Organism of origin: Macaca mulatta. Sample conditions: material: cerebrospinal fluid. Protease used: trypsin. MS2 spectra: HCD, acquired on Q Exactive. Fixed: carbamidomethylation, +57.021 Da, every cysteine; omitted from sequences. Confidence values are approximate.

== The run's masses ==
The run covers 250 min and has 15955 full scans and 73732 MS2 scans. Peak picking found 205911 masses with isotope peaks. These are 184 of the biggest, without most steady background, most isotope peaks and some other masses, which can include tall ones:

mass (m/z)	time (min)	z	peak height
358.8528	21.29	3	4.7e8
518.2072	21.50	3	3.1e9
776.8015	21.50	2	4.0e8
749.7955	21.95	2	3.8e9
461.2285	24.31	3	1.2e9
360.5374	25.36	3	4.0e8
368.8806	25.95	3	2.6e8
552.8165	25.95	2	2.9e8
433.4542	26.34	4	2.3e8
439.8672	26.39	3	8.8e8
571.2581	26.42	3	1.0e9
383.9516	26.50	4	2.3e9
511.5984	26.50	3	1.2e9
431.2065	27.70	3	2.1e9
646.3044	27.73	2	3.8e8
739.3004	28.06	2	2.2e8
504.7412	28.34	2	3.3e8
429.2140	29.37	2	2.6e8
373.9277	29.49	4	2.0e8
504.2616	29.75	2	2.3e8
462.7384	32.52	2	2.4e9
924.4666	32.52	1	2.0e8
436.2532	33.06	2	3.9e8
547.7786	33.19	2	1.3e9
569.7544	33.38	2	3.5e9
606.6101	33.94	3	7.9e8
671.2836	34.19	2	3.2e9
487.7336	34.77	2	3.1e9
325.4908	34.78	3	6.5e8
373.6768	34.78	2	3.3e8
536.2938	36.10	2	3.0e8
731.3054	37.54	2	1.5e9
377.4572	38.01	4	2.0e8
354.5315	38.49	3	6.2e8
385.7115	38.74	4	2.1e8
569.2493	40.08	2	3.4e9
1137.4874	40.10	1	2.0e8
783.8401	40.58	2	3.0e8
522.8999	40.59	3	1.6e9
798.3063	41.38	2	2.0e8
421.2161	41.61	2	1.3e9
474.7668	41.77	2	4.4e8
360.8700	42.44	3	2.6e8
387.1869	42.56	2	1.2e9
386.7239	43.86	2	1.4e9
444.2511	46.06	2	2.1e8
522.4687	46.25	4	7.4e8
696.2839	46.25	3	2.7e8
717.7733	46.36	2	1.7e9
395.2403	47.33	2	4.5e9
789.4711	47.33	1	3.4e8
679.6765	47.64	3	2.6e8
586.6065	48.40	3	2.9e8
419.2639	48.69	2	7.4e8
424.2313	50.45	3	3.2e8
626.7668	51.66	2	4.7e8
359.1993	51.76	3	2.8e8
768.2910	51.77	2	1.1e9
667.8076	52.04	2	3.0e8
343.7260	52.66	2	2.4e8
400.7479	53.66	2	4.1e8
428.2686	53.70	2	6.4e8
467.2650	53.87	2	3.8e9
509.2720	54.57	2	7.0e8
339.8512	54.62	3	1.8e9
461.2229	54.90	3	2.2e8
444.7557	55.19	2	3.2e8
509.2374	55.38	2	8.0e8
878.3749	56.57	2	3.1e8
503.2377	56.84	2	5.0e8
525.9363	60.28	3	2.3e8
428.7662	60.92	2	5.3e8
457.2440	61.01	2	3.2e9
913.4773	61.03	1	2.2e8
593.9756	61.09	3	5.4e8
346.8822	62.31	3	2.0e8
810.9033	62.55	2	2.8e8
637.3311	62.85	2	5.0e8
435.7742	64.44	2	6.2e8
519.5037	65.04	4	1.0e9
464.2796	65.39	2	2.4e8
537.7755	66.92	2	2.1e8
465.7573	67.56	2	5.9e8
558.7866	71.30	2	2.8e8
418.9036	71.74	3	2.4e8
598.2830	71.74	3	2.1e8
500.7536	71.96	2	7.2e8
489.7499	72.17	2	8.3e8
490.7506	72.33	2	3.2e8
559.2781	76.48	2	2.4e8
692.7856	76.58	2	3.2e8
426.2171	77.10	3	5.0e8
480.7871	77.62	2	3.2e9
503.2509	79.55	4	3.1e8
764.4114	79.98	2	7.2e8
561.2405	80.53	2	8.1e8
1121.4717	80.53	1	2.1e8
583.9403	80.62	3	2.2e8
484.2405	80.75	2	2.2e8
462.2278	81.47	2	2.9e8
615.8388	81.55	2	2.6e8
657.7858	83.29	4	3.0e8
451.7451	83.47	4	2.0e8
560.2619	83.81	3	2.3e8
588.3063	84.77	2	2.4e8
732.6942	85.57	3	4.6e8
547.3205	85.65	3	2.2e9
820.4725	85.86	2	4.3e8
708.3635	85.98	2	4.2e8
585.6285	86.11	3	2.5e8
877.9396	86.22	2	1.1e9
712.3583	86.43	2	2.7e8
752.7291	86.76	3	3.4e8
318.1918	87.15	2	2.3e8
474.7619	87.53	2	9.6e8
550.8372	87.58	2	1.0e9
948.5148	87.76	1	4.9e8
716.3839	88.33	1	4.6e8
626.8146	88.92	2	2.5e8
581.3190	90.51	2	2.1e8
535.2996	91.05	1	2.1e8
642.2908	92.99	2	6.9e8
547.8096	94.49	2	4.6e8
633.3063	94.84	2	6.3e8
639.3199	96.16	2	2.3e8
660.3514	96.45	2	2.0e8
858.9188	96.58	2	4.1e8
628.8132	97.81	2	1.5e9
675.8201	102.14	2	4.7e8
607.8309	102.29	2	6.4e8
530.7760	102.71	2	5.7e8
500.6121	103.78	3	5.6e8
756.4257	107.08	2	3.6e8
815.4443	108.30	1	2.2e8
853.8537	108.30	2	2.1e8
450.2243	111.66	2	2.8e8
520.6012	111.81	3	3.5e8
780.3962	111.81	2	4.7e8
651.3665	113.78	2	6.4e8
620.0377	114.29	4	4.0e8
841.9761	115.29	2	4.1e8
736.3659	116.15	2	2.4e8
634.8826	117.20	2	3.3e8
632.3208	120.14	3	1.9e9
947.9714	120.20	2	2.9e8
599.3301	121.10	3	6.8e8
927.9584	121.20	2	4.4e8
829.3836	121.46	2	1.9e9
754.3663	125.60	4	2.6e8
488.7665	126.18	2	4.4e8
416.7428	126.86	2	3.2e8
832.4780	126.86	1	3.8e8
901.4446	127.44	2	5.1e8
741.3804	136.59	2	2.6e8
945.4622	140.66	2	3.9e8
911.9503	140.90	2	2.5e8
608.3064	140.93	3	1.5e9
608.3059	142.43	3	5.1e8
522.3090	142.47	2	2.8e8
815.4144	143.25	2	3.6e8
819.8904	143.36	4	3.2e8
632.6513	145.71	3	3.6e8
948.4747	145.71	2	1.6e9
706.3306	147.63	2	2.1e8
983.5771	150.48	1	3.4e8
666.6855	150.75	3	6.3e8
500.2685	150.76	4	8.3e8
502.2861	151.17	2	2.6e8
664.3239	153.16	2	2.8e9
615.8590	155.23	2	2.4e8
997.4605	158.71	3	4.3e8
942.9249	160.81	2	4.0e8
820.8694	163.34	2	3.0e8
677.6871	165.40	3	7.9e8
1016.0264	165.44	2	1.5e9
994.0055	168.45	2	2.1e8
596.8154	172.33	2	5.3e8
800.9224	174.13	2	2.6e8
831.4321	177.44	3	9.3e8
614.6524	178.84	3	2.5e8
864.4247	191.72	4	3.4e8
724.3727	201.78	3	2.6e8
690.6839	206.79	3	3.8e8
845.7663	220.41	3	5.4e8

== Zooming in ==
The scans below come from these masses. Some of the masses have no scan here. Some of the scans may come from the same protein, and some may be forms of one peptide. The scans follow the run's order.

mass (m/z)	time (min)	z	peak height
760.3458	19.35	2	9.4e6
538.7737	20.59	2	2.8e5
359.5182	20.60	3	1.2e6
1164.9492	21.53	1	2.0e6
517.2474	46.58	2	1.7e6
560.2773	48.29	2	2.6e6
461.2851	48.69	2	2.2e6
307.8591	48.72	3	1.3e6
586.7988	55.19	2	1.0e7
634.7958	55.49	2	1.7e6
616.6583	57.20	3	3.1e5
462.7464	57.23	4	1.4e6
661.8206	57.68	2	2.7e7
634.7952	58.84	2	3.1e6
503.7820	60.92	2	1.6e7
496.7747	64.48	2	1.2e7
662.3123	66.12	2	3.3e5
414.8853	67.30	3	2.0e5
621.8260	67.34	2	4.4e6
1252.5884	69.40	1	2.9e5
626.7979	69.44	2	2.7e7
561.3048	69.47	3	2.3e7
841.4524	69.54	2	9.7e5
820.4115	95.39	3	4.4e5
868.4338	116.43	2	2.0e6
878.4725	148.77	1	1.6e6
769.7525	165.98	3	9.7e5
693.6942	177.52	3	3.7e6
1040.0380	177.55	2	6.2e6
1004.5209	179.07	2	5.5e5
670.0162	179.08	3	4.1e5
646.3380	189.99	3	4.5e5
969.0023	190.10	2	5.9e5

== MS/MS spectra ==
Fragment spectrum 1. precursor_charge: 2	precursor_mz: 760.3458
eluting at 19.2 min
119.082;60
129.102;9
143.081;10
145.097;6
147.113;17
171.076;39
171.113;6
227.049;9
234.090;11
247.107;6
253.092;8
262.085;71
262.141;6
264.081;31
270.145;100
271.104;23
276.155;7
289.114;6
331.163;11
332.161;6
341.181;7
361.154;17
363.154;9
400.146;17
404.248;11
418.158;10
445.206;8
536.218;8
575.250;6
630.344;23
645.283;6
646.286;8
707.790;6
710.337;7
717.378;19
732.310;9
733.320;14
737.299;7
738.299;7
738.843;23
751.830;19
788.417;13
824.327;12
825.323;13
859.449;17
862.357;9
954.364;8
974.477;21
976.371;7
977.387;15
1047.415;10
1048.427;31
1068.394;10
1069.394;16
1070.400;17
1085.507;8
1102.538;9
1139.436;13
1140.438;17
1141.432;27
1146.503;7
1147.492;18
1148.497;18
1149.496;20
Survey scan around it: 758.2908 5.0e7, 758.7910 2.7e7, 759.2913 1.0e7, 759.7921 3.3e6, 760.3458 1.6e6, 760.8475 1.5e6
Fragment assignments: 147.113 = y1 | 276.155 = y2 | 404.248 = y3 | 630.344 = y5 | 717.378 = y6 | 788.417 = y7 | 859.449 = y8 | 974.477 = y9 | 1102.538 = y10 | 710.337 = y13^2 | 289.114 = b3 | 418.158 = b4 | 129.102 = y1-H2O | 1085.507 = y10-NH3 | 271.104 = b3-H2O | 400.146 = b4-H2O | 751.830 = parent-NH3^2
What it could be: {"[Carbamyl]-GSTEQDAASPEKEK": 0.85}
From: Amyloid beta precursor like protein 1 (APLP1, I2CTB2)

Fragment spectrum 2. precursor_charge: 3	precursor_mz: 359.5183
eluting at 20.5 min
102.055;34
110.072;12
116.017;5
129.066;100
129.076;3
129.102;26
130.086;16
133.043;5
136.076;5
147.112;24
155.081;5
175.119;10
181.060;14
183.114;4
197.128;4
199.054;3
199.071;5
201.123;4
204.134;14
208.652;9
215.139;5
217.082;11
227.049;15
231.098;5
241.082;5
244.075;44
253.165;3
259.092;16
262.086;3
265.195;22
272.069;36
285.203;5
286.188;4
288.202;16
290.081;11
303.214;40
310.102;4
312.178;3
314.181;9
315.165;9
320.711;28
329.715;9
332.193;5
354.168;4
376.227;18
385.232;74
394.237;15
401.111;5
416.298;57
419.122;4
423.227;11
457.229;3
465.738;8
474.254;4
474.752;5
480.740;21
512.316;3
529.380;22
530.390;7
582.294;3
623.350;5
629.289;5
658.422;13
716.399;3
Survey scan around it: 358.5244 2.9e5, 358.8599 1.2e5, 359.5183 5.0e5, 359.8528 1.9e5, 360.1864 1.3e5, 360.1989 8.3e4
Fragment assignments: 147.112 = y1 | 303.214 = y2 | 416.298 = y3 | 208.652 = y3^2 | 529.380 = y4 | 265.195 = y4^2 | 658.422 = y5 | 329.715 = y5^2 | 394.237 = y6^2 | 474.254 = y7^2 | 290.081 = b2 | 419.122 = b3 | 129.102 = y1-H2O | 130.086 = y1-NH3 | 285.203 = y2-H2O | 286.188 = y2-NH3 | 320.711 = y5-H2O^2 | 385.232 = y6-H2O^2 | 465.738 = y7-NH3^2 | 272.069 = b2-H2O | 401.111 = b3-H2O | 102.055 = a1 | 262.086 = a2 | 231.098 = int. EE-CO | 241.082 = int. EE-H2O | 259.092 = int. EE | 512.316 = int. EIIR | 133.043 = imm C(cam) | 474.752 = y7^2 isotope
What it could be: {"ECEEIIRK": 0.99}
From: Fibrinogen beta chain (FGB, F6UZ87)

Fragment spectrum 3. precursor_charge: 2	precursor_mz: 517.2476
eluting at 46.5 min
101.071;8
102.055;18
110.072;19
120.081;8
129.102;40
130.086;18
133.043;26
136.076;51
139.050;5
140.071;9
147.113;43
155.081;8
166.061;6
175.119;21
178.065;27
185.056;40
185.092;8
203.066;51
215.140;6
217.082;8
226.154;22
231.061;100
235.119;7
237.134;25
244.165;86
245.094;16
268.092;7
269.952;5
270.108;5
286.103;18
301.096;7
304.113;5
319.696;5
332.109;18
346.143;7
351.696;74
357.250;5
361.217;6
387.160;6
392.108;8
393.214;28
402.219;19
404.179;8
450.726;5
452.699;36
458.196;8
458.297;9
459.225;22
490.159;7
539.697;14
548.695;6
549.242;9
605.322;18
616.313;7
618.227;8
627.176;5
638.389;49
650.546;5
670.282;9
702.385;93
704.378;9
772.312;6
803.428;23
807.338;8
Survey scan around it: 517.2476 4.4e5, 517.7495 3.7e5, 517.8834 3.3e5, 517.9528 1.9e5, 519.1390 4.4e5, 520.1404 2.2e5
Fragment assignments: 147.113 = y1 | 244.165 = y2 | 357.250 = y3 | 458.297 = y4 | 702.385 = y6 | 351.696 = y6^2 | 803.428 = y7 | 402.219 = y7^2 | 231.061 = b2 | 332.109 = b3 | 129.102 = y1-H2O | 130.086 = y1-NH3 | 226.154 = y2-H2O | 638.389 = y6-CH4SO | 319.696 = y6-CH4SO^2 | 393.214 = y7-H2O^2 | 450.726 = y8-H2O^2 | 772.312 = b7-H2O | 203.066 = a2 | 304.113 = a3 | 215.140 = int. TL | 217.082 = int. DT | 245.094 = int. PM[Oxidation] | 346.143 = int. TPM[Oxidation] | 459.225 = int. PM[Oxidation]TL
What it could be: {"DDTPM[Oxidation]TLPK": 0.99}
From: Amyloid beta precursor like protein 1 (APLP1, I2CTB2)

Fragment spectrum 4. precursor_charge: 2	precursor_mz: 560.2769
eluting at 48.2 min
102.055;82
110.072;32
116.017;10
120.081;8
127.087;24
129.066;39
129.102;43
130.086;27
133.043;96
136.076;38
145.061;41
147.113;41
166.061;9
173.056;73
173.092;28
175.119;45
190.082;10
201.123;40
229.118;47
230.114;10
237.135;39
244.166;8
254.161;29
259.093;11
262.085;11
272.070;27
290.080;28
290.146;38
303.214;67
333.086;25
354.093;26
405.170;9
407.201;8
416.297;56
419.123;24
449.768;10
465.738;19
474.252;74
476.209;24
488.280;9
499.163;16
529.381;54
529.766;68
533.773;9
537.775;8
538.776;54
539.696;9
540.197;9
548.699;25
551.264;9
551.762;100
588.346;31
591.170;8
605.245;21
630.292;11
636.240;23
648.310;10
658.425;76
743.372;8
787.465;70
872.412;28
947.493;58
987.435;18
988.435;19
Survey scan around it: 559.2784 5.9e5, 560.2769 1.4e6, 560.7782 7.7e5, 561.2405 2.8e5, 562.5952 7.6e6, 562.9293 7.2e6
Against scan 2, this peptide measures about 43.01 Da heavier. Shared peaks include that scan's y1, y2, y3, y4, y5 and y7^2. Shifted by that mass: that scan's b2 to 333.086.
Fragment assignments: 147.113 = y1 | 303.214 = y2 | 416.297 = y3 | 529.381 = y4 | 658.425 = y5 | 787.465 = y6 | 947.493 = y7 | 474.252 = y7^2 | 173.056 = b1 | 333.086 = b2 | 591.170 = b4 | 129.102 = y1-H2O | 130.086 = y1-NH3 | 465.738 = y7-NH3^2 | 145.061 = a1 | 551.762 = parent-NH3^2 | 419.123 = int. CEE | 102.055 = imm E | 133.043 = imm C(cam)
What it could be: {"[Carbamyl]-ECEEIIRK": 0.90}
From: Fibrinogen beta chain (FGB, F6UZ87)

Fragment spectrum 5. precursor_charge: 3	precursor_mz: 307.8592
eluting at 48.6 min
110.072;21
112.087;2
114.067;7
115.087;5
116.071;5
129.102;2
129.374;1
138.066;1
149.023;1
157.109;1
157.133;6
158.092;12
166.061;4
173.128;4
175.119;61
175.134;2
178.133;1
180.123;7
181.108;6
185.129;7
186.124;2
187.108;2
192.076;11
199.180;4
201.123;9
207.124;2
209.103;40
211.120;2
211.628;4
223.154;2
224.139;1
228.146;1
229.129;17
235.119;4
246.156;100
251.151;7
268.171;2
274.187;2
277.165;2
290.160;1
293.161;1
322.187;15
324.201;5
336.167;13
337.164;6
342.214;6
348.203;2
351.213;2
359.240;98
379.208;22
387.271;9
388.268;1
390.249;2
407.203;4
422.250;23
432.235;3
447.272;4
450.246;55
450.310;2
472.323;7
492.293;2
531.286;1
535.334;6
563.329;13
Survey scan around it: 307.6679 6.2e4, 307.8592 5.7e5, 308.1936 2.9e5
Fragment assignments: 175.119 = y1 | 246.156 = y2 | 359.240 = y3 | 180.123 = y3^2 | 472.323 = y4 | 209.103 = b2 | 322.187 = b3 | 379.208 = b4 | 450.246 = b5 | 563.329 = b6 | 157.109 = y1-H2O | 158.092 = y1-NH3 | 228.146 = y2-H2O | 229.129 = y2-NH3 | 342.214 = y3-NH3 | 432.235 = b5-H2O | 181.108 = a2 | 351.213 = a4 | 422.250 = a5 | 535.334 = a6 | 157.133 = int. AL-CO | 185.129 = int. AL | 223.154 = int. HL-CO | 251.151 = int. HL | 110.072 = imm H | 112.087 = imm R-NH3
What it could be: {"AHLGALLAR": 0.99}
From: Cholecystokinin (CCK, F6QMJ5)

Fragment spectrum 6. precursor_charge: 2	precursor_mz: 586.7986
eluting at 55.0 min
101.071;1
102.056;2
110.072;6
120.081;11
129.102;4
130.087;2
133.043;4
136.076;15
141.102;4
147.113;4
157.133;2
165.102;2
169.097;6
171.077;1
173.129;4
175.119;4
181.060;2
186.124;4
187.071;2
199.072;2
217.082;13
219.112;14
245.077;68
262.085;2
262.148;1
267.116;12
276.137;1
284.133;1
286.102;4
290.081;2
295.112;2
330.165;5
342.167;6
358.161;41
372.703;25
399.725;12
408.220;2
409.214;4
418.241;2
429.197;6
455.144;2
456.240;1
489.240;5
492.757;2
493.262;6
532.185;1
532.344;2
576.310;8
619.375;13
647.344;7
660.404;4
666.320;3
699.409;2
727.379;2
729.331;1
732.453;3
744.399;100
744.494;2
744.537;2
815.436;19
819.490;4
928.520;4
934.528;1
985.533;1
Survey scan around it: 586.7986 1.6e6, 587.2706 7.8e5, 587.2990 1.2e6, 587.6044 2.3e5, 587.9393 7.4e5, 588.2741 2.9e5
Fragment assignments: 175.119 = y1 | 262.148 = y2 | 418.241 = y4 | 576.310 = y6 | 647.344 = y7 | 744.399 = y8 | 372.703 = y8^2 | 815.436 = y9 | 408.220 = y9^2 | 928.520 = y10 | 245.077 = b2 | 358.161 = b3 | 429.197 = b4 | 727.379 = y8-NH3 | 217.082 = a2 | 330.165 = a3 | 141.102 = int. AP-CO | 169.097 = int. AP | 102.056 = imm E
What it could be: {"DELAPAGTGVSR": 0.99}
From: Amyloid beta precursor like protein 1 (APLP1, I2CTB2)

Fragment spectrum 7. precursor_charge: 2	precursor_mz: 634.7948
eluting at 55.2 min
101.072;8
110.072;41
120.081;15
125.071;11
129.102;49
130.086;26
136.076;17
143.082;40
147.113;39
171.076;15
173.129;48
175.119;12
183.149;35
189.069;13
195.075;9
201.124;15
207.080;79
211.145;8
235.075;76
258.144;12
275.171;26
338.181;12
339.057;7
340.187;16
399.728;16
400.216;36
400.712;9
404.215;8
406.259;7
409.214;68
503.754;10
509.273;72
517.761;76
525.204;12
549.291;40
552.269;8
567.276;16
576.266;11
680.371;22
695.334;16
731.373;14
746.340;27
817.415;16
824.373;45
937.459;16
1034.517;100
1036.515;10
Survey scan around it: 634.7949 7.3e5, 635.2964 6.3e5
Fragment assignments: 147.113 = y1 | 275.171 = y2 | 404.215 = y3 | 567.276 = y4 | 695.334 = y5 | 824.373 = y6 | 937.459 = y7 | 1034.517 = y8 | 517.761 = y8^2 | 235.075 = b2 | 129.102 = y1-H2O | 130.086 = y1-NH3 | 258.144 = y2-NH3 | 552.269 = y9-H2O^2 | 171.076 = b2-CH4SO | 207.080 = a2 | 183.149 = int. PL-CO | 211.145 = int. PL | 340.187 = int. PLE | 101.072 = imm Q | 136.076 = imm Y
What it could be: {"M[Oxidation]SPLEQYEQK": 0.99}
From: Amyloid beta precursor like protein 1 (APLP1, I2CTB2)

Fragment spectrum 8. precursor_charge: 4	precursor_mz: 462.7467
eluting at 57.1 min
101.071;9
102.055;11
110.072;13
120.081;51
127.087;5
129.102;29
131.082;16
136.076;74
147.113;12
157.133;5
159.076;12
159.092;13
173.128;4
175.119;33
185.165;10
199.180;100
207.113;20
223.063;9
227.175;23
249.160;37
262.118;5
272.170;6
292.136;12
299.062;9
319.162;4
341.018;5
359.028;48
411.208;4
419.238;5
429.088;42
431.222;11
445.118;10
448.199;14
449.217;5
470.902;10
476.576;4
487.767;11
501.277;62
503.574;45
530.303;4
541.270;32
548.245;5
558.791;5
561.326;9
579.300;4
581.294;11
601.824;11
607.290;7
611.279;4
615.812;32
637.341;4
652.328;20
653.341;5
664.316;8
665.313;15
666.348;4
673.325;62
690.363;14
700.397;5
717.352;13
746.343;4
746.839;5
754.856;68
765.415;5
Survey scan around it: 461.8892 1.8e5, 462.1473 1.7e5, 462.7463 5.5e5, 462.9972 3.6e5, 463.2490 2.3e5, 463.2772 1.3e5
Fragment assignments: 175.119 = y1 | 717.352 = y7 | 501.277 = y9^2 | 558.791 = y10^2 | 615.812 = y11^2 | 673.325 = y12^2 | 449.217 = y12^3 | 754.856 = y13^2 | 503.574 = y13^3 | 541.270 = y14^3 | 227.175 = b2 | 664.316 = y12-H2O^2 | 746.343 = y13-NH3^2 | 199.180 = a2 | 136.076 = imm Y | 746.839 = y13-NH3^2 isotope
What it could be: {"LLIYDNN[Deamidated]KRPSGVSDR": 0.90, "LLIYDN[Deamidated]NKRPSGVSDR": 0.10}
From: Ig-like domain-containing protein (A0A5F7ZW87)

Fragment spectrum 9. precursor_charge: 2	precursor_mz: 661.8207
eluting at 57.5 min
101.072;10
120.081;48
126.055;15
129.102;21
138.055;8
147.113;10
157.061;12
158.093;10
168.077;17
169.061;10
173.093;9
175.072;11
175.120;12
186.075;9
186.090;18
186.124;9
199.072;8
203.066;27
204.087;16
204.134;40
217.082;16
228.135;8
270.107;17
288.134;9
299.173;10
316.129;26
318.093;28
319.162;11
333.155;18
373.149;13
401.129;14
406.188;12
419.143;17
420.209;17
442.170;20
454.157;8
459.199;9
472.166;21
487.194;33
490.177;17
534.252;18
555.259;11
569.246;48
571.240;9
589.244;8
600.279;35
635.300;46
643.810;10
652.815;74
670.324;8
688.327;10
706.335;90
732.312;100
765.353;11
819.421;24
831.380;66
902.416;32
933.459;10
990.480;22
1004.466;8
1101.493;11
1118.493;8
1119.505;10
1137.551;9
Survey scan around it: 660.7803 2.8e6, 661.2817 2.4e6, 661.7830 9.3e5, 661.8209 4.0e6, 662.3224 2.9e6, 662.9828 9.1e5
Fragment assignments: 147.113 = y1 | 204.134 = y2 | 319.162 = y3 | 420.209 = y4 | 534.252 = y5 | 635.300 = y6 | 706.335 = y7 | 819.421 = y8 | 933.459 = y9 | 990.480 = y10 | 1137.551 = y11 | 186.090 = b2 | 333.155 = b3 | 1119.505 = b11 | 129.102 = y1-H2O | 186.124 = y2-H2O | 688.327 = y7-H2O | 168.077 = b2-H2O | 169.061 = b2-NH3 | 316.129 = b3-NH3 | 373.149 = b4-NH3 | 487.194 = b5-NH3 | 600.279 = b6-NH3 | 670.324 = b7-H2O | 1101.493 = b11-H2O | 101.072 = a1 | 158.093 = a2 | 652.815 = parent-H2O^2 | 173.093 = int. AT | 199.072 = int. TD-H2O | 217.082 = int. TD | 228.135 = int. NI | 299.173 = int. NIA | 120.081 = imm F
What it could be: {"QGFGNIATNTDGK": 0.99}
From: Fibrinogen beta chain (FGB, F6UZ87)

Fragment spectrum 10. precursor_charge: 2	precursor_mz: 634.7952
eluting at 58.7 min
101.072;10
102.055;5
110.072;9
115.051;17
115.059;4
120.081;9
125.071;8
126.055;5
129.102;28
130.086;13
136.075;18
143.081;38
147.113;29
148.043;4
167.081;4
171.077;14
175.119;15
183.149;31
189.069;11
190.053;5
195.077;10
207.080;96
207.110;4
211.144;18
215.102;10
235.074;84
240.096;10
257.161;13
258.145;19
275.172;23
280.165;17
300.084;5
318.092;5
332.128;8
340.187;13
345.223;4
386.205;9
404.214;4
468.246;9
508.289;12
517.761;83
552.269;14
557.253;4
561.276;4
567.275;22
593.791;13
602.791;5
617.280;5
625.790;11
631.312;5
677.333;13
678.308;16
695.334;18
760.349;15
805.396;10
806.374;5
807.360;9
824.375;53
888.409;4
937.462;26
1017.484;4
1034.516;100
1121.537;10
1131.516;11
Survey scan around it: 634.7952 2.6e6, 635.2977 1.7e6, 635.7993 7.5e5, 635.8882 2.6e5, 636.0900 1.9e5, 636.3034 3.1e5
Same precursor as scan 7, but 3 min later. Shared peaks include scan 7's y2, y3, y4, y5, y6, y7, y8 and y8^2.
Fragment assignments: 147.113 = y1 | 275.172 = y2 | 404.214 = y3 | 567.275 = y4 | 695.334 = y5 | 824.375 = y6 | 937.462 = y7 | 1034.516 = y8 | 517.761 = y8^2 | 1121.537 = y9 | 561.276 = y9^2 | 235.074 = b2 | 332.128 = b3 | 129.102 = y1-H2O | 130.086 = y1-NH3 | 257.161 = y2-H2O | 258.145 = y2-NH3 | 386.205 = y3-H2O | 678.308 = y5-NH3 | 806.374 = y6-H2O | 807.360 = y6-NH3 | 1017.484 = y8-NH3 | 552.269 = y9-H2O^2 | 171.077 = b2-CH4SO | 207.080 = a2 | 602.791 = parent-CH4SO^2 | 625.790 = parent-H2O^2 | 183.149 = int. PL-CO | 211.144 = int. PL | 340.187 = int. PLE | 468.246 = int. PLEQ | 631.312 = int. PLEQY | 760.349 = int. PLEQYE | 101.072 = imm Q | 102.055 = imm E | 136.075 = imm Y
What it could be: {"M[Oxidation]SPLEQYEQK": 0.99}
From: Amyloid beta precursor like protein 1 (APLP1, I2CTB2)

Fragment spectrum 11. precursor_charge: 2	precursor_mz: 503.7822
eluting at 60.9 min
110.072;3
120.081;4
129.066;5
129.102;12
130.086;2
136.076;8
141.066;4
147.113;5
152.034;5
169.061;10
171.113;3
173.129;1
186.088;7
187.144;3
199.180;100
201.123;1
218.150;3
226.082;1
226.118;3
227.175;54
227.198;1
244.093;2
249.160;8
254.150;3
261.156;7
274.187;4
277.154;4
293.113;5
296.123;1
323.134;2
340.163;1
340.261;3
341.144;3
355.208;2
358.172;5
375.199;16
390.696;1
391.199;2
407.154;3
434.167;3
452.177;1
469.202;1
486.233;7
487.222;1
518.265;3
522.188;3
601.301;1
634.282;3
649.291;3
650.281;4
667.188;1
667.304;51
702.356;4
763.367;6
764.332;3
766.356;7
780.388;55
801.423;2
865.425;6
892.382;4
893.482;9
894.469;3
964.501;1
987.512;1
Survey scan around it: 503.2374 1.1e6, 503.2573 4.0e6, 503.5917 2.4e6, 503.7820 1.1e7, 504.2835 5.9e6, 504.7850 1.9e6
Fragment assignments: 147.113 = y1 | 261.156 = y2 | 375.199 = y3 | 667.304 = y5 | 780.388 = y6 | 390.696 = y6^2 | 227.175 = b2 | 340.261 = b3 | 129.102 = y1-H2O | 130.086 = y1-NH3 | 358.172 = y3-NH3 | 486.233 = y4-H2O | 649.291 = y5-H2O | 650.281 = y5-NH3 | 763.367 = y6-NH3 | 199.180 = a2 | 226.082 = int. EN-H2O | 244.093 = int. EN | 249.160 = int. IY-CO | 277.154 = int. IY | 293.113 = int. YE | 407.154 = int. YEN | 136.076 = imm Y
What it could be: {"LLIYENNK": 0.98}
From: a variant or close relative of Ig-like domain-containing protein (A0A5F7ZW87)

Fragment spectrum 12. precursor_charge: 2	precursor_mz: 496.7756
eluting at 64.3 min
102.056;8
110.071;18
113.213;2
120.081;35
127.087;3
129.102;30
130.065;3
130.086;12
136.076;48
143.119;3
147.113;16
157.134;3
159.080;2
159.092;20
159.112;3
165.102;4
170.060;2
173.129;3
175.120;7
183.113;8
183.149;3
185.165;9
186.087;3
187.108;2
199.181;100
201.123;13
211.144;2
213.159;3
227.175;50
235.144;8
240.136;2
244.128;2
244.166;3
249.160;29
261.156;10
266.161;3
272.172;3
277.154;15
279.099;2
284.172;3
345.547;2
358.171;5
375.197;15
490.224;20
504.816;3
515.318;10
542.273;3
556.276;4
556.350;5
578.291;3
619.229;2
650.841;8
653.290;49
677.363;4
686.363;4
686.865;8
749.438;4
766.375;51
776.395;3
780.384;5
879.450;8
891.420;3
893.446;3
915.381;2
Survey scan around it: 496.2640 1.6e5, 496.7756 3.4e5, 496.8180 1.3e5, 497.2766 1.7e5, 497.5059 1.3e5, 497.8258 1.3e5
Fragment assignments: 147.113 = y1 | 261.156 = y2 | 375.197 = y3 | 490.224 = y4 | 653.290 = y5 | 766.375 = y6 | 879.450 = y7 | 227.175 = b2 | 129.102 = y1-H2O | 130.086 = y1-NH3 | 244.128 = y2-NH3 | 358.171 = y3-NH3 | 199.181 = a2 | 249.160 = int. IY-CO | 277.154 = int. IY | 279.099 = int. YD | 136.076 = imm Y
What it could be: {"LLIYDNNK": 0.99}
From: Ig-like domain-containing protein (A0A5F7ZW87)

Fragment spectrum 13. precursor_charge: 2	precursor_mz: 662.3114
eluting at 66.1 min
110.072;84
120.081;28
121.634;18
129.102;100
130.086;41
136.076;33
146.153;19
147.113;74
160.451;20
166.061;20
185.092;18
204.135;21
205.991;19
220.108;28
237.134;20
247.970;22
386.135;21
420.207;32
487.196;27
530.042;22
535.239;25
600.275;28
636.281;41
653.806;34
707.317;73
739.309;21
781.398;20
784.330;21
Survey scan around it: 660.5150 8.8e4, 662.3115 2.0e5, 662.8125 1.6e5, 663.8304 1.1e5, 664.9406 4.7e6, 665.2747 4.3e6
Against scan 9, this peptide measures about 0.98 Da heavier. The peaks in common include that scan's y1, y2 and y4. Shifted by that mass: scan 9's y5 to 535.239, y6 to 636.281, y7 to 707.317.
Fragment assignments: 147.113 = y1 | 204.135 = y2 | 420.207 = y4 | 535.239 = y5 | 636.281 = y6 | 707.317 = y7 | 129.102 = y1-H2O | 130.086 = y1-NH3 | 487.196 = b5-NH3 | 600.275 = b6-NH3 | 653.806 = parent-NH3^2 | 120.081 = imm F
What it could be: {"QGFGNIATN[Deamidated]TDGK": 0.98}
From: Fibrinogen beta chain (FGB, F6UZ87)

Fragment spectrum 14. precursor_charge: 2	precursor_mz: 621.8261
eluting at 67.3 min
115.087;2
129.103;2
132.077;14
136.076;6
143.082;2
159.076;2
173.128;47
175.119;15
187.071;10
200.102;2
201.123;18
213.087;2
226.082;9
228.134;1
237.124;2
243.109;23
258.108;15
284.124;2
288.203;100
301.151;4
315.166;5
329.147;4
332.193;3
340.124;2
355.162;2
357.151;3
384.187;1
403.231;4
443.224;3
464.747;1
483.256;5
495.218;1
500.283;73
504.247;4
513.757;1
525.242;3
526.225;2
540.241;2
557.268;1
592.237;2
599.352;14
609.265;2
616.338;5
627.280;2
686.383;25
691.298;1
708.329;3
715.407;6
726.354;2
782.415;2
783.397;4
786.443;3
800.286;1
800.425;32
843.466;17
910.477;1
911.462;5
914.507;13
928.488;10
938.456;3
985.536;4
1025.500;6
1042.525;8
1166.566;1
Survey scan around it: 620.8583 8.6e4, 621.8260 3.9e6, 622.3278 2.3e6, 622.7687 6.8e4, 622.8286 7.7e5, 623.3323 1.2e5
Fragment assignments: 175.119 = y1 | 616.338 = y5 | 715.407 = y6 | 786.443 = y7 | 843.466 = y8 | 914.507 = y9 | 985.536 = y10 | 187.071 = b2 | 258.108 = b3 | 329.147 = b4 | 159.076 = a2 | 301.151 = a4
What it could be: {"GEAAAGAVQELAR": 0.99}
From: Proprotein convertase subtilisin/kexin type 1 inhibitor (PCSK1N, F7G8B6)

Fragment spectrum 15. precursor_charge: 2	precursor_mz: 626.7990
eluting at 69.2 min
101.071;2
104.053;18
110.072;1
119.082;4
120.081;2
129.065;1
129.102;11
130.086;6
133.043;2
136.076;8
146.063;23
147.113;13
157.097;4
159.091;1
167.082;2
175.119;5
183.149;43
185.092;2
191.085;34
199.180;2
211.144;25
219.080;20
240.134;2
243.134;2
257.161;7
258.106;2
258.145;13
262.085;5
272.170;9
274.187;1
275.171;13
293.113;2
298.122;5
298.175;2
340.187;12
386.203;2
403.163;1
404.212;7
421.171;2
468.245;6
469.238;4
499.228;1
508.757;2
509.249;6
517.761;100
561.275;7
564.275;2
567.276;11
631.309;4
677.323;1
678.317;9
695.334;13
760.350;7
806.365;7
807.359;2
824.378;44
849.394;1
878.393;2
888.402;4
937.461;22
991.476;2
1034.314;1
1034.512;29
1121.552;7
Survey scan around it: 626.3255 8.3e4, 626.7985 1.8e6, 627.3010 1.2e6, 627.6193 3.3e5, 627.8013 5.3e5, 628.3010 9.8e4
Relative to scan 7, this peptide measures about 15.99 Da lighter. Shared peaks include scan 7's y2, y3, y4, y5, y6, y7, y8 and y8^2. Shifted by that mass: scan 7's b2 to 219.080.
Fragment assignments: 147.113 = y1 | 275.171 = y2 | 404.212 = y3 | 567.276 = y4 | 695.334 = y5 | 824.378 = y6 | 937.461 = y7 | 469.238 = y7^2 | 1034.512 = y8 | 517.761 = y8^2 | 1121.552 = y9 | 561.275 = y9^2 | 219.080 = b2 | 129.102 = y1-H2O | 130.086 = y1-NH3 | 257.161 = y2-H2O | 258.145 = y2-NH3 | 386.203 = y3-H2O | 677.323 = y5-H2O | 806.365 = y6-H2O | 807.359 = y6-NH3 | 508.757 = y8-H2O^2 | 509.249 = y8-NH3^2 | 298.122 = b3-H2O | 191.085 = a2 | 157.097 = int. SP-CO | 167.082 = int. SP-H2O | 183.149 = int. PL-CO | 185.092 = int. SP | 211.144 = int. PL | 243.134 = int. LE | 258.106 = int. EQ | 293.113 = int. YE | 298.175 = int. SPL | 340.187 = int. PLE | 403.163 = int. EQY-H2O | 421.171 = int. EQY | 468.245 = int. PLEQ | 631.309 = int. PLEQY | 760.350 = int. PLEQYE | 101.071 = imm Q | 104.053 = imm M | 136.076 = imm Y
What it could be: {"MSPLEQYEQK": 0.99}
From: Amyloid beta precursor like protein 1 (APLP1, I2CTB2)

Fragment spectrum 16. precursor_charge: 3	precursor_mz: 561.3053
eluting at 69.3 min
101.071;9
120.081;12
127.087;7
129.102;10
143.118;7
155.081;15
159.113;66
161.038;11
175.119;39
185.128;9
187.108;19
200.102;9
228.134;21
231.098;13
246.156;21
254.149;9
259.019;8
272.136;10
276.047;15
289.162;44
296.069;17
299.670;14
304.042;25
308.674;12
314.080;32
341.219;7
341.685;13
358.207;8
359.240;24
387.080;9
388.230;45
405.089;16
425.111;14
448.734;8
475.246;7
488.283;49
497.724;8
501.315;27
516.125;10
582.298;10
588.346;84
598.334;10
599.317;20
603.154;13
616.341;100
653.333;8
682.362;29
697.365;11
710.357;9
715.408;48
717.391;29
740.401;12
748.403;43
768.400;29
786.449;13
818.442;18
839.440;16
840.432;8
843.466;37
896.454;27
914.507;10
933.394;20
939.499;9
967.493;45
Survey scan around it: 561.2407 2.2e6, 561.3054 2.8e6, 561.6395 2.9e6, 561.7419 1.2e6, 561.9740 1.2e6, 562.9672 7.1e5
Compared with scan 14, this peptide measures about 439.26 Da heavier. Shared peaks include scan 14's y1, y5, y6, y7, y8 and y9. Moved by the same mass: scan 14's b3 to 697.365 (b7 here), b4 to 768.400 (b8 here).
Fragment assignments: 175.119 = y1 | 246.156 = y2 | 359.240 = y3 | 488.283 = y4 | 616.341 = y5 | 308.674 = y5^2 | 715.408 = y6 | 358.207 = y6^2 | 786.449 = y7 | 843.466 = y8 | 914.507 = y9 | 748.403 = y15^2 | 187.108 = b2 | 697.365 = b7 | 768.400 = b8 | 839.440 = b9 | 896.454 = b10 | 448.734 = b10^2 | 967.493 = b11 | 598.334 = y5-H2O | 599.317 = y5-NH3 | 299.670 = y5-H2O^2 | 475.246 = b11-H2O^2 | 653.333 = b14-H2O^2 | 710.357 = b15-NH3^2 | 159.113 = a2 | 740.401 = a8 | 939.499 = a11 | 185.128 = int. LA | 200.102 = int. AAG | 228.134 = int. VQ | 582.298 = int. PRGEAA | 101.071 = imm Q
What it could be: {"SVPRGEAAAGAVQELAR": 0.99}
From: Proprotein convertase subtilisin/kexin type 1 inhibitor (PCSK1N, F7G8B6)

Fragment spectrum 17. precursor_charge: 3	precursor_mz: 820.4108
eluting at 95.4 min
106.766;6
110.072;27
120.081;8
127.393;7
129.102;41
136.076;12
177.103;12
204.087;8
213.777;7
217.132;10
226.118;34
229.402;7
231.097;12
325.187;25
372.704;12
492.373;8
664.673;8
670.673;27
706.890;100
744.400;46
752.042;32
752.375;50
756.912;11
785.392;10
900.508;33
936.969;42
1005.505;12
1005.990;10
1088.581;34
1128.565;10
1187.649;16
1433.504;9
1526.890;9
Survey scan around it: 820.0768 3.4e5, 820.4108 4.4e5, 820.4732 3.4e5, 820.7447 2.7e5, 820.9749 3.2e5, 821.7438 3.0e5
Fragment assignments: 744.400 = y8 | 372.704 = y8^2 | 936.969 = y18^2 | 1005.505 = y19^2 | 752.042 = y21^3 | 177.103 = a2 | 226.118 = int. PAG | 110.072 = imm H | 120.081 = imm F | 752.375 = y21^3 isotope
What it could be: {"GFPFHSSEIQRDELAPAGTGVSR as its M+1 isotope": 0.60}
From: Amyloid beta precursor like protein 1 (APLP1, I2CTB2), if the peptide is right

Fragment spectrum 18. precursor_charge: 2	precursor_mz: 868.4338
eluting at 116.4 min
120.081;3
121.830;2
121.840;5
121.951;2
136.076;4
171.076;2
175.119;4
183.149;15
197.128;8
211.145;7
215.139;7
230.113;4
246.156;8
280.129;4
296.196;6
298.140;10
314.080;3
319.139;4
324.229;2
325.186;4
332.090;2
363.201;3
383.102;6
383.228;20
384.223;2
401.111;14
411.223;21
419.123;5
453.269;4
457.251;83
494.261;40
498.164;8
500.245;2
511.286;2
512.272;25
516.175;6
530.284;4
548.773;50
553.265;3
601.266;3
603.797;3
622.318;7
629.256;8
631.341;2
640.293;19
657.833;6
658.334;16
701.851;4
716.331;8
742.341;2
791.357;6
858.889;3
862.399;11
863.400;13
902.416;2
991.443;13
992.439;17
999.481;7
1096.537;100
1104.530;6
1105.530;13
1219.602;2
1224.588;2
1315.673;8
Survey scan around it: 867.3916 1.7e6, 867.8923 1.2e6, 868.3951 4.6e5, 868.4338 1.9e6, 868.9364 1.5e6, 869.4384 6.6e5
Fragment assignments: 175.119 = y1 | 457.251 = y4 | 716.331 = y7 | 999.481 = y10 | 500.245 = y10^2 | 1096.537 = y11 | 548.773 = y11^2 | 1224.588 = y12 | 298.140 = b3 | 411.223 = b4 | 512.272 = b5 | 603.797 = y12-H2O^2 | 280.129 = b3-H2O | 494.261 = b5-H2O | 622.318 = b6-H2O | 171.076 = a2 | 383.228 = a4 | 197.128 = int. LT-H2O | 215.139 = int. LT | 230.113 = int. TQ
What it could be: {"[Gln->pyro-Glu]-QSVLTQPPSVSGDPGQR": 0.99}
From: Ig-like domain-containing protein (A0A5F7ZW87)

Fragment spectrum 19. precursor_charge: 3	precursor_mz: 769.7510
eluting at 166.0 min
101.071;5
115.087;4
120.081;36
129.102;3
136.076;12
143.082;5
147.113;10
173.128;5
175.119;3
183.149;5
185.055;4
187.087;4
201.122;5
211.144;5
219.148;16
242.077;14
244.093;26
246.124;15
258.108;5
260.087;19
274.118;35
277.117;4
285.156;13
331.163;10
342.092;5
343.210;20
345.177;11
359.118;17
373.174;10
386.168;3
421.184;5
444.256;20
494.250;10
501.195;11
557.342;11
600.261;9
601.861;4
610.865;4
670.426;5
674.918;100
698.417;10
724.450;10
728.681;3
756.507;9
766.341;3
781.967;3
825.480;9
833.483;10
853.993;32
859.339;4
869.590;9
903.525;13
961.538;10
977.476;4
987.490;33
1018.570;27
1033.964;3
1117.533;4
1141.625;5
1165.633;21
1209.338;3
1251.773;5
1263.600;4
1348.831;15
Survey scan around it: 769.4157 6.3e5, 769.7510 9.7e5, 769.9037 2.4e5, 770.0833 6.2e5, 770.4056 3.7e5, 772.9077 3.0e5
Fragment assignments: 147.113 = y1 | 756.507 = y7 | 869.590 = y8 | 1251.773 = y12 | 1348.831 = y13 | 674.918 = y13^2 | 724.450 = y14^2 | 781.967 = y15^2 | 825.480 = y16^2 | 853.993 = y17^2 | 903.525 = y18^2 | 143.082 = b2 | 258.108 = b3 | 386.168 = b4 | 501.195 = b5 | 600.261 = b6 | 859.339 = b9 | 129.102 = y1-H2O | 115.087 = a2 | 242.077 = int. GSD-H2O | 260.087 = int. GSD | 359.118 = int. DQD | 101.071 = imm Q
What it could be: {"AADQDVGSDVPPEGVLGALLRVK as its M+1 isotope": 0.99}
From: Proprotein convertase subtilisin/kexin type 1 inhibitor (PCSK1N, F7G8B6)

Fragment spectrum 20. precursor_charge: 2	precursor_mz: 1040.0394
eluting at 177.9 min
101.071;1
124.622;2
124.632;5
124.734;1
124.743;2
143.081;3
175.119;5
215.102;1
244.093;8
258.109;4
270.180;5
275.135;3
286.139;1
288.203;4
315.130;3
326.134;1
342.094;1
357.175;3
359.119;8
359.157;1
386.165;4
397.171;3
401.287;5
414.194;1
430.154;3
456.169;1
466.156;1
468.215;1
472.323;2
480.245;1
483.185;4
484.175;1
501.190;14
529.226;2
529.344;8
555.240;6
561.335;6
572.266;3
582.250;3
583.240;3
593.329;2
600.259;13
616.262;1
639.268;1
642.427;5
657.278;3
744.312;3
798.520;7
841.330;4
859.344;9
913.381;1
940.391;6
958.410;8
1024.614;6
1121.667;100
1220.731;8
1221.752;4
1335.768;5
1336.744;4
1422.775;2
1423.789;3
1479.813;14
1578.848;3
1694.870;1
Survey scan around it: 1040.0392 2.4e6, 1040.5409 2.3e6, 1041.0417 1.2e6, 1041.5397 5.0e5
Fragment assignments: 175.119 = y1 | 288.203 = y2 | 401.287 = y3 | 472.323 = y4 | 529.344 = y5 | 642.427 = y6 | 798.520 = y8 | 1024.614 = y10 | 1121.667 = y11 | 561.335 = y11^2 | 1220.731 = y12 | 1335.768 = y13 | 1479.813 = y15 | 143.081 = b2 | 258.109 = b3 | 386.165 = b4 | 501.190 = b5 | 600.259 = b6 | 657.278 = b7 | 744.312 = b8 | 859.344 = b9 | 958.410 = b10 | 483.185 = b5-H2O | 582.250 = b6-H2O | 583.240 = b6-NH3 | 639.268 = b7-H2O | 841.330 = b9-H2O | 940.391 = b10-H2O | 572.266 = a6 | 215.102 = int. DV | 244.093 = int. DQ | 270.180 = int. GVL | 286.139 = int. EGV | 315.130 = int. ADQ | 359.119 = int. DQD | 359.157 = int. DVGS | 430.154 = int. ADQD | 480.245 = int. PPEGV | 593.329 = int. PPEGVL | 101.071 = imm Q
What it could be: {"AADQDVGSDVPPEGVLGALLR": 0.99}
From: Proprotein convertase subtilisin/kexin type 1 inhibitor (PCSK1N, F7G8B6)

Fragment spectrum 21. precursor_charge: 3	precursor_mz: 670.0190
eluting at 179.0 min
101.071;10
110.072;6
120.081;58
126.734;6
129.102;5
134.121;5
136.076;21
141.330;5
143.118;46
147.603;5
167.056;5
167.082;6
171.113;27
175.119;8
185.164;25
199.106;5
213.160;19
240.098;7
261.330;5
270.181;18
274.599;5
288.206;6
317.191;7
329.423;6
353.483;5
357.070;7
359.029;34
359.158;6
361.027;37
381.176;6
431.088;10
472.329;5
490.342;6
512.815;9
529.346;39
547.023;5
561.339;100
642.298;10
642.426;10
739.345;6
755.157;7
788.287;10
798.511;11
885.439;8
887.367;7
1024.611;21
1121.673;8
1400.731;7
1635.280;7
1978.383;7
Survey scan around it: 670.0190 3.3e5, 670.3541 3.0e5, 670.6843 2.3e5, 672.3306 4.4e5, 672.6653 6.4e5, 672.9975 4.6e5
Against scan 20, the neutral mass is about 71.03 Da lighter. The peaks in common include scan 20's y2, y4, y5, y6, y8, y10, y11 and y11^2. Shifted by that mass: that scan's b10 to 887.367 (b9 here).
Fragment assignments: 175.119 = y1 | 288.206 = y2 | 472.329 = y4 | 529.346 = y5 | 642.426 = y6 | 798.511 = y8 | 1024.611 = y10 | 512.815 = y10^2 | 1121.673 = y11 | 561.339 = y11^2 | 887.367 = b9 | 270.181 = int. GVL | 359.158 = int. DVGS | 381.176 = int. PPEG | 101.071 = imm Q
What it could be: {"ADQDVGSDVPPEGVLGALLR": 0.90}
From: Proprotein convertase subtilisin/kexin type 1 inhibitor (PCSK1N, F7G8B6)

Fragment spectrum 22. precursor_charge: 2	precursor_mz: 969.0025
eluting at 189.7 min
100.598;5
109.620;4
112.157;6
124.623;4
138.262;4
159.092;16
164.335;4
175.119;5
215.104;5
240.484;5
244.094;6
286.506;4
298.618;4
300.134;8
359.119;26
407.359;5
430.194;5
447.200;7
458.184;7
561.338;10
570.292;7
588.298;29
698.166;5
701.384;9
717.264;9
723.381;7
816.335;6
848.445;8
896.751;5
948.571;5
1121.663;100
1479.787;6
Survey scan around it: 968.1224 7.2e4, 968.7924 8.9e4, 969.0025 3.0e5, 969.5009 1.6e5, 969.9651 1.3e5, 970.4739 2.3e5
Compared with scan 21, this peptide measures about 71.04 Da lighter. The peaks in common include scan 21's y1, y11 and y11^2. Shifted by that mass: scan 21's b9 to 816.335 (b8 here).
Fragment assignments: 175.119 = y1 | 1121.663 = y11 | 561.338 = y11^2 | 244.094 = b2 | 359.119 = b3 | 458.184 = b4 | 717.264 = b7 | 816.335 = b8 | 430.194 = a4 | 215.104 = int. DV
What it could be: {"DQDVGSDVPPEGVLGALLR": 0.90}
From: Proprotein convertase subtilisin/kexin type 1 inhibitor (PCSK1N, F7G8B6)

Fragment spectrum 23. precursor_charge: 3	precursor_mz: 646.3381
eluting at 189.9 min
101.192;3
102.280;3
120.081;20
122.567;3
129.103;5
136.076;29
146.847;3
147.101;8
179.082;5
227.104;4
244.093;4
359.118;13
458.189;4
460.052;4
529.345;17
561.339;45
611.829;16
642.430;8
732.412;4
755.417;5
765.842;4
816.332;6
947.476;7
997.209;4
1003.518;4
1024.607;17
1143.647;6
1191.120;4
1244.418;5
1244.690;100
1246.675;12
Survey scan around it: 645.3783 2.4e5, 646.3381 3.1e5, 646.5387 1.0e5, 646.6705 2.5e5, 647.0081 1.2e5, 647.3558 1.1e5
The same neutral mass as scan 22, in a different charge state and at about the same time. Shared peaks include that scan's b2, b3, b4, b8 and y11^2.
Fragment assignments: 529.345 = y5 | 642.430 = y6 | 1024.607 = y10 | 561.339 = y11^2 | 244.093 = b2 | 359.118 = b3 | 458.189 = b4 | 816.332 = b8
What it could be: {"DQDVGSDVPPEGVLGALLR": 0.90}
From: Proprotein convertase subtilisin/kexin type 1 inhibitor (PCSK1N, F7G8B6)

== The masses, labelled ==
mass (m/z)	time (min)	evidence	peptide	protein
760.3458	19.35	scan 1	[Carbamyl]-GSTEQDAASPEKEK	APLP1
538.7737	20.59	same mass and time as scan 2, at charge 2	ECEEIIRK	FGB
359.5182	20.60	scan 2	ECEEIIRK	FGB
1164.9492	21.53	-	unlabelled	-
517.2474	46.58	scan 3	DDTPM[Oxidation]TLPK	APLP1
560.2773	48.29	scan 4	[Carbamyl]-ECEEIIRK	FGB
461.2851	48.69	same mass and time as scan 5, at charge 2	AHLGALLAR	CCK
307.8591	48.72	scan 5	AHLGALLAR	CCK
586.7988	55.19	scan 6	DELAPAGTGVSR	APLP1
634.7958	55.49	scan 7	M[Oxidation]SPLEQYEQK	APLP1
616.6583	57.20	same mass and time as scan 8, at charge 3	LLIYDNN[Deamidated]KRPSGVSDR (site uncertain)	Ig-like domain-containing protein (A0A5F7ZW87)
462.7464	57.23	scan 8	LLIYDNN[Deamidated]KRPSGVSDR (site uncertain)	Ig-like domain-containing protein (A0A5F7ZW87)
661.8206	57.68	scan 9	QGFGNIATNTDGK	FGB
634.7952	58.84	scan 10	M[Oxidation]SPLEQYEQK	APLP1
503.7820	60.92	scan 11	LLIYENNK	a variant or close relative of Ig-like domain-containing protein (A0A5F7ZW87)
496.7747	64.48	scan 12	LLIYDNNK	Ig-like domain-containing protein (A0A5F7ZW87)
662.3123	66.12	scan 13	QGFGNIATN[Deamidated]TDGK	FGB
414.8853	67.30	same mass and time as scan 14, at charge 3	GEAAAGAVQELAR	PCSK1N
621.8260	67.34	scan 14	GEAAAGAVQELAR	PCSK1N
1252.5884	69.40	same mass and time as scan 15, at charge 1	MSPLEQYEQK	APLP1
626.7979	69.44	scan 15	MSPLEQYEQK	APLP1
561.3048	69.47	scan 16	SVPRGEAAAGAVQELAR	PCSK1N
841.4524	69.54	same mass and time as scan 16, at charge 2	SVPRGEAAAGAVQELAR	PCSK1N
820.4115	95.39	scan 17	GFPFHSSEIQRDELAPAGTGVSR as its M+1 isotope (uncertain)	APLP1, if the peptide is right
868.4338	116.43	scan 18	[Gln->pyro-Glu]-QSVLTQPPSVSGDPGQR	Ig-like domain-containing protein (A0A5F7ZW87)
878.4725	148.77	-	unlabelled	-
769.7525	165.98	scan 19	AADQDVGSDVPPEGVLGALLRVK as its M+1 isotope	PCSK1N
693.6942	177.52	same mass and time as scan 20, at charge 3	AADQDVGSDVPPEGVLGALLR	PCSK1N
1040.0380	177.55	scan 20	AADQDVGSDVPPEGVLGALLR	PCSK1N
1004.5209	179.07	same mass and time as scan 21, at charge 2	ADQDVGSDVPPEGVLGALLR	PCSK1N
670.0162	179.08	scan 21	ADQDVGSDVPPEGVLGALLR	PCSK1N
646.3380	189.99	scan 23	DQDVGSDVPPEGVLGALLR	PCSK1N
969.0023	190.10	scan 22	DQDVGSDVPPEGVLGALLR	PCSK1N

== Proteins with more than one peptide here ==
- Scans 1, 3, 6, 7, 10 and 15: 4 peptides of Amyloid beta precursor like protein 1 (APLP1, I2CTB2). These scans cover residues 519-551 and 570-581 of its 652 residues. Scan 17 may belong here too.
- Scans 2, 4, 9 and 13: 2 peptides of Fibrinogen beta chain (FGB, F6UZ87). These scans cover residues 240-247 and 301-313 of its 491 residues.
- Scans 8, 11, 12 and 18: 4 peptides of Ig-like domain-containing protein (A0A5F7ZW87) or of its close relatives.
- Scans 14, 16, 19, 20, 21, 22 and 23: 6 peptides of Proprotein convertase subtilisin/kexin type 1 inhibitor (PCSK1N, F7G8B6). These scans cover residues 62-78 and 222-244 of its 261 residues.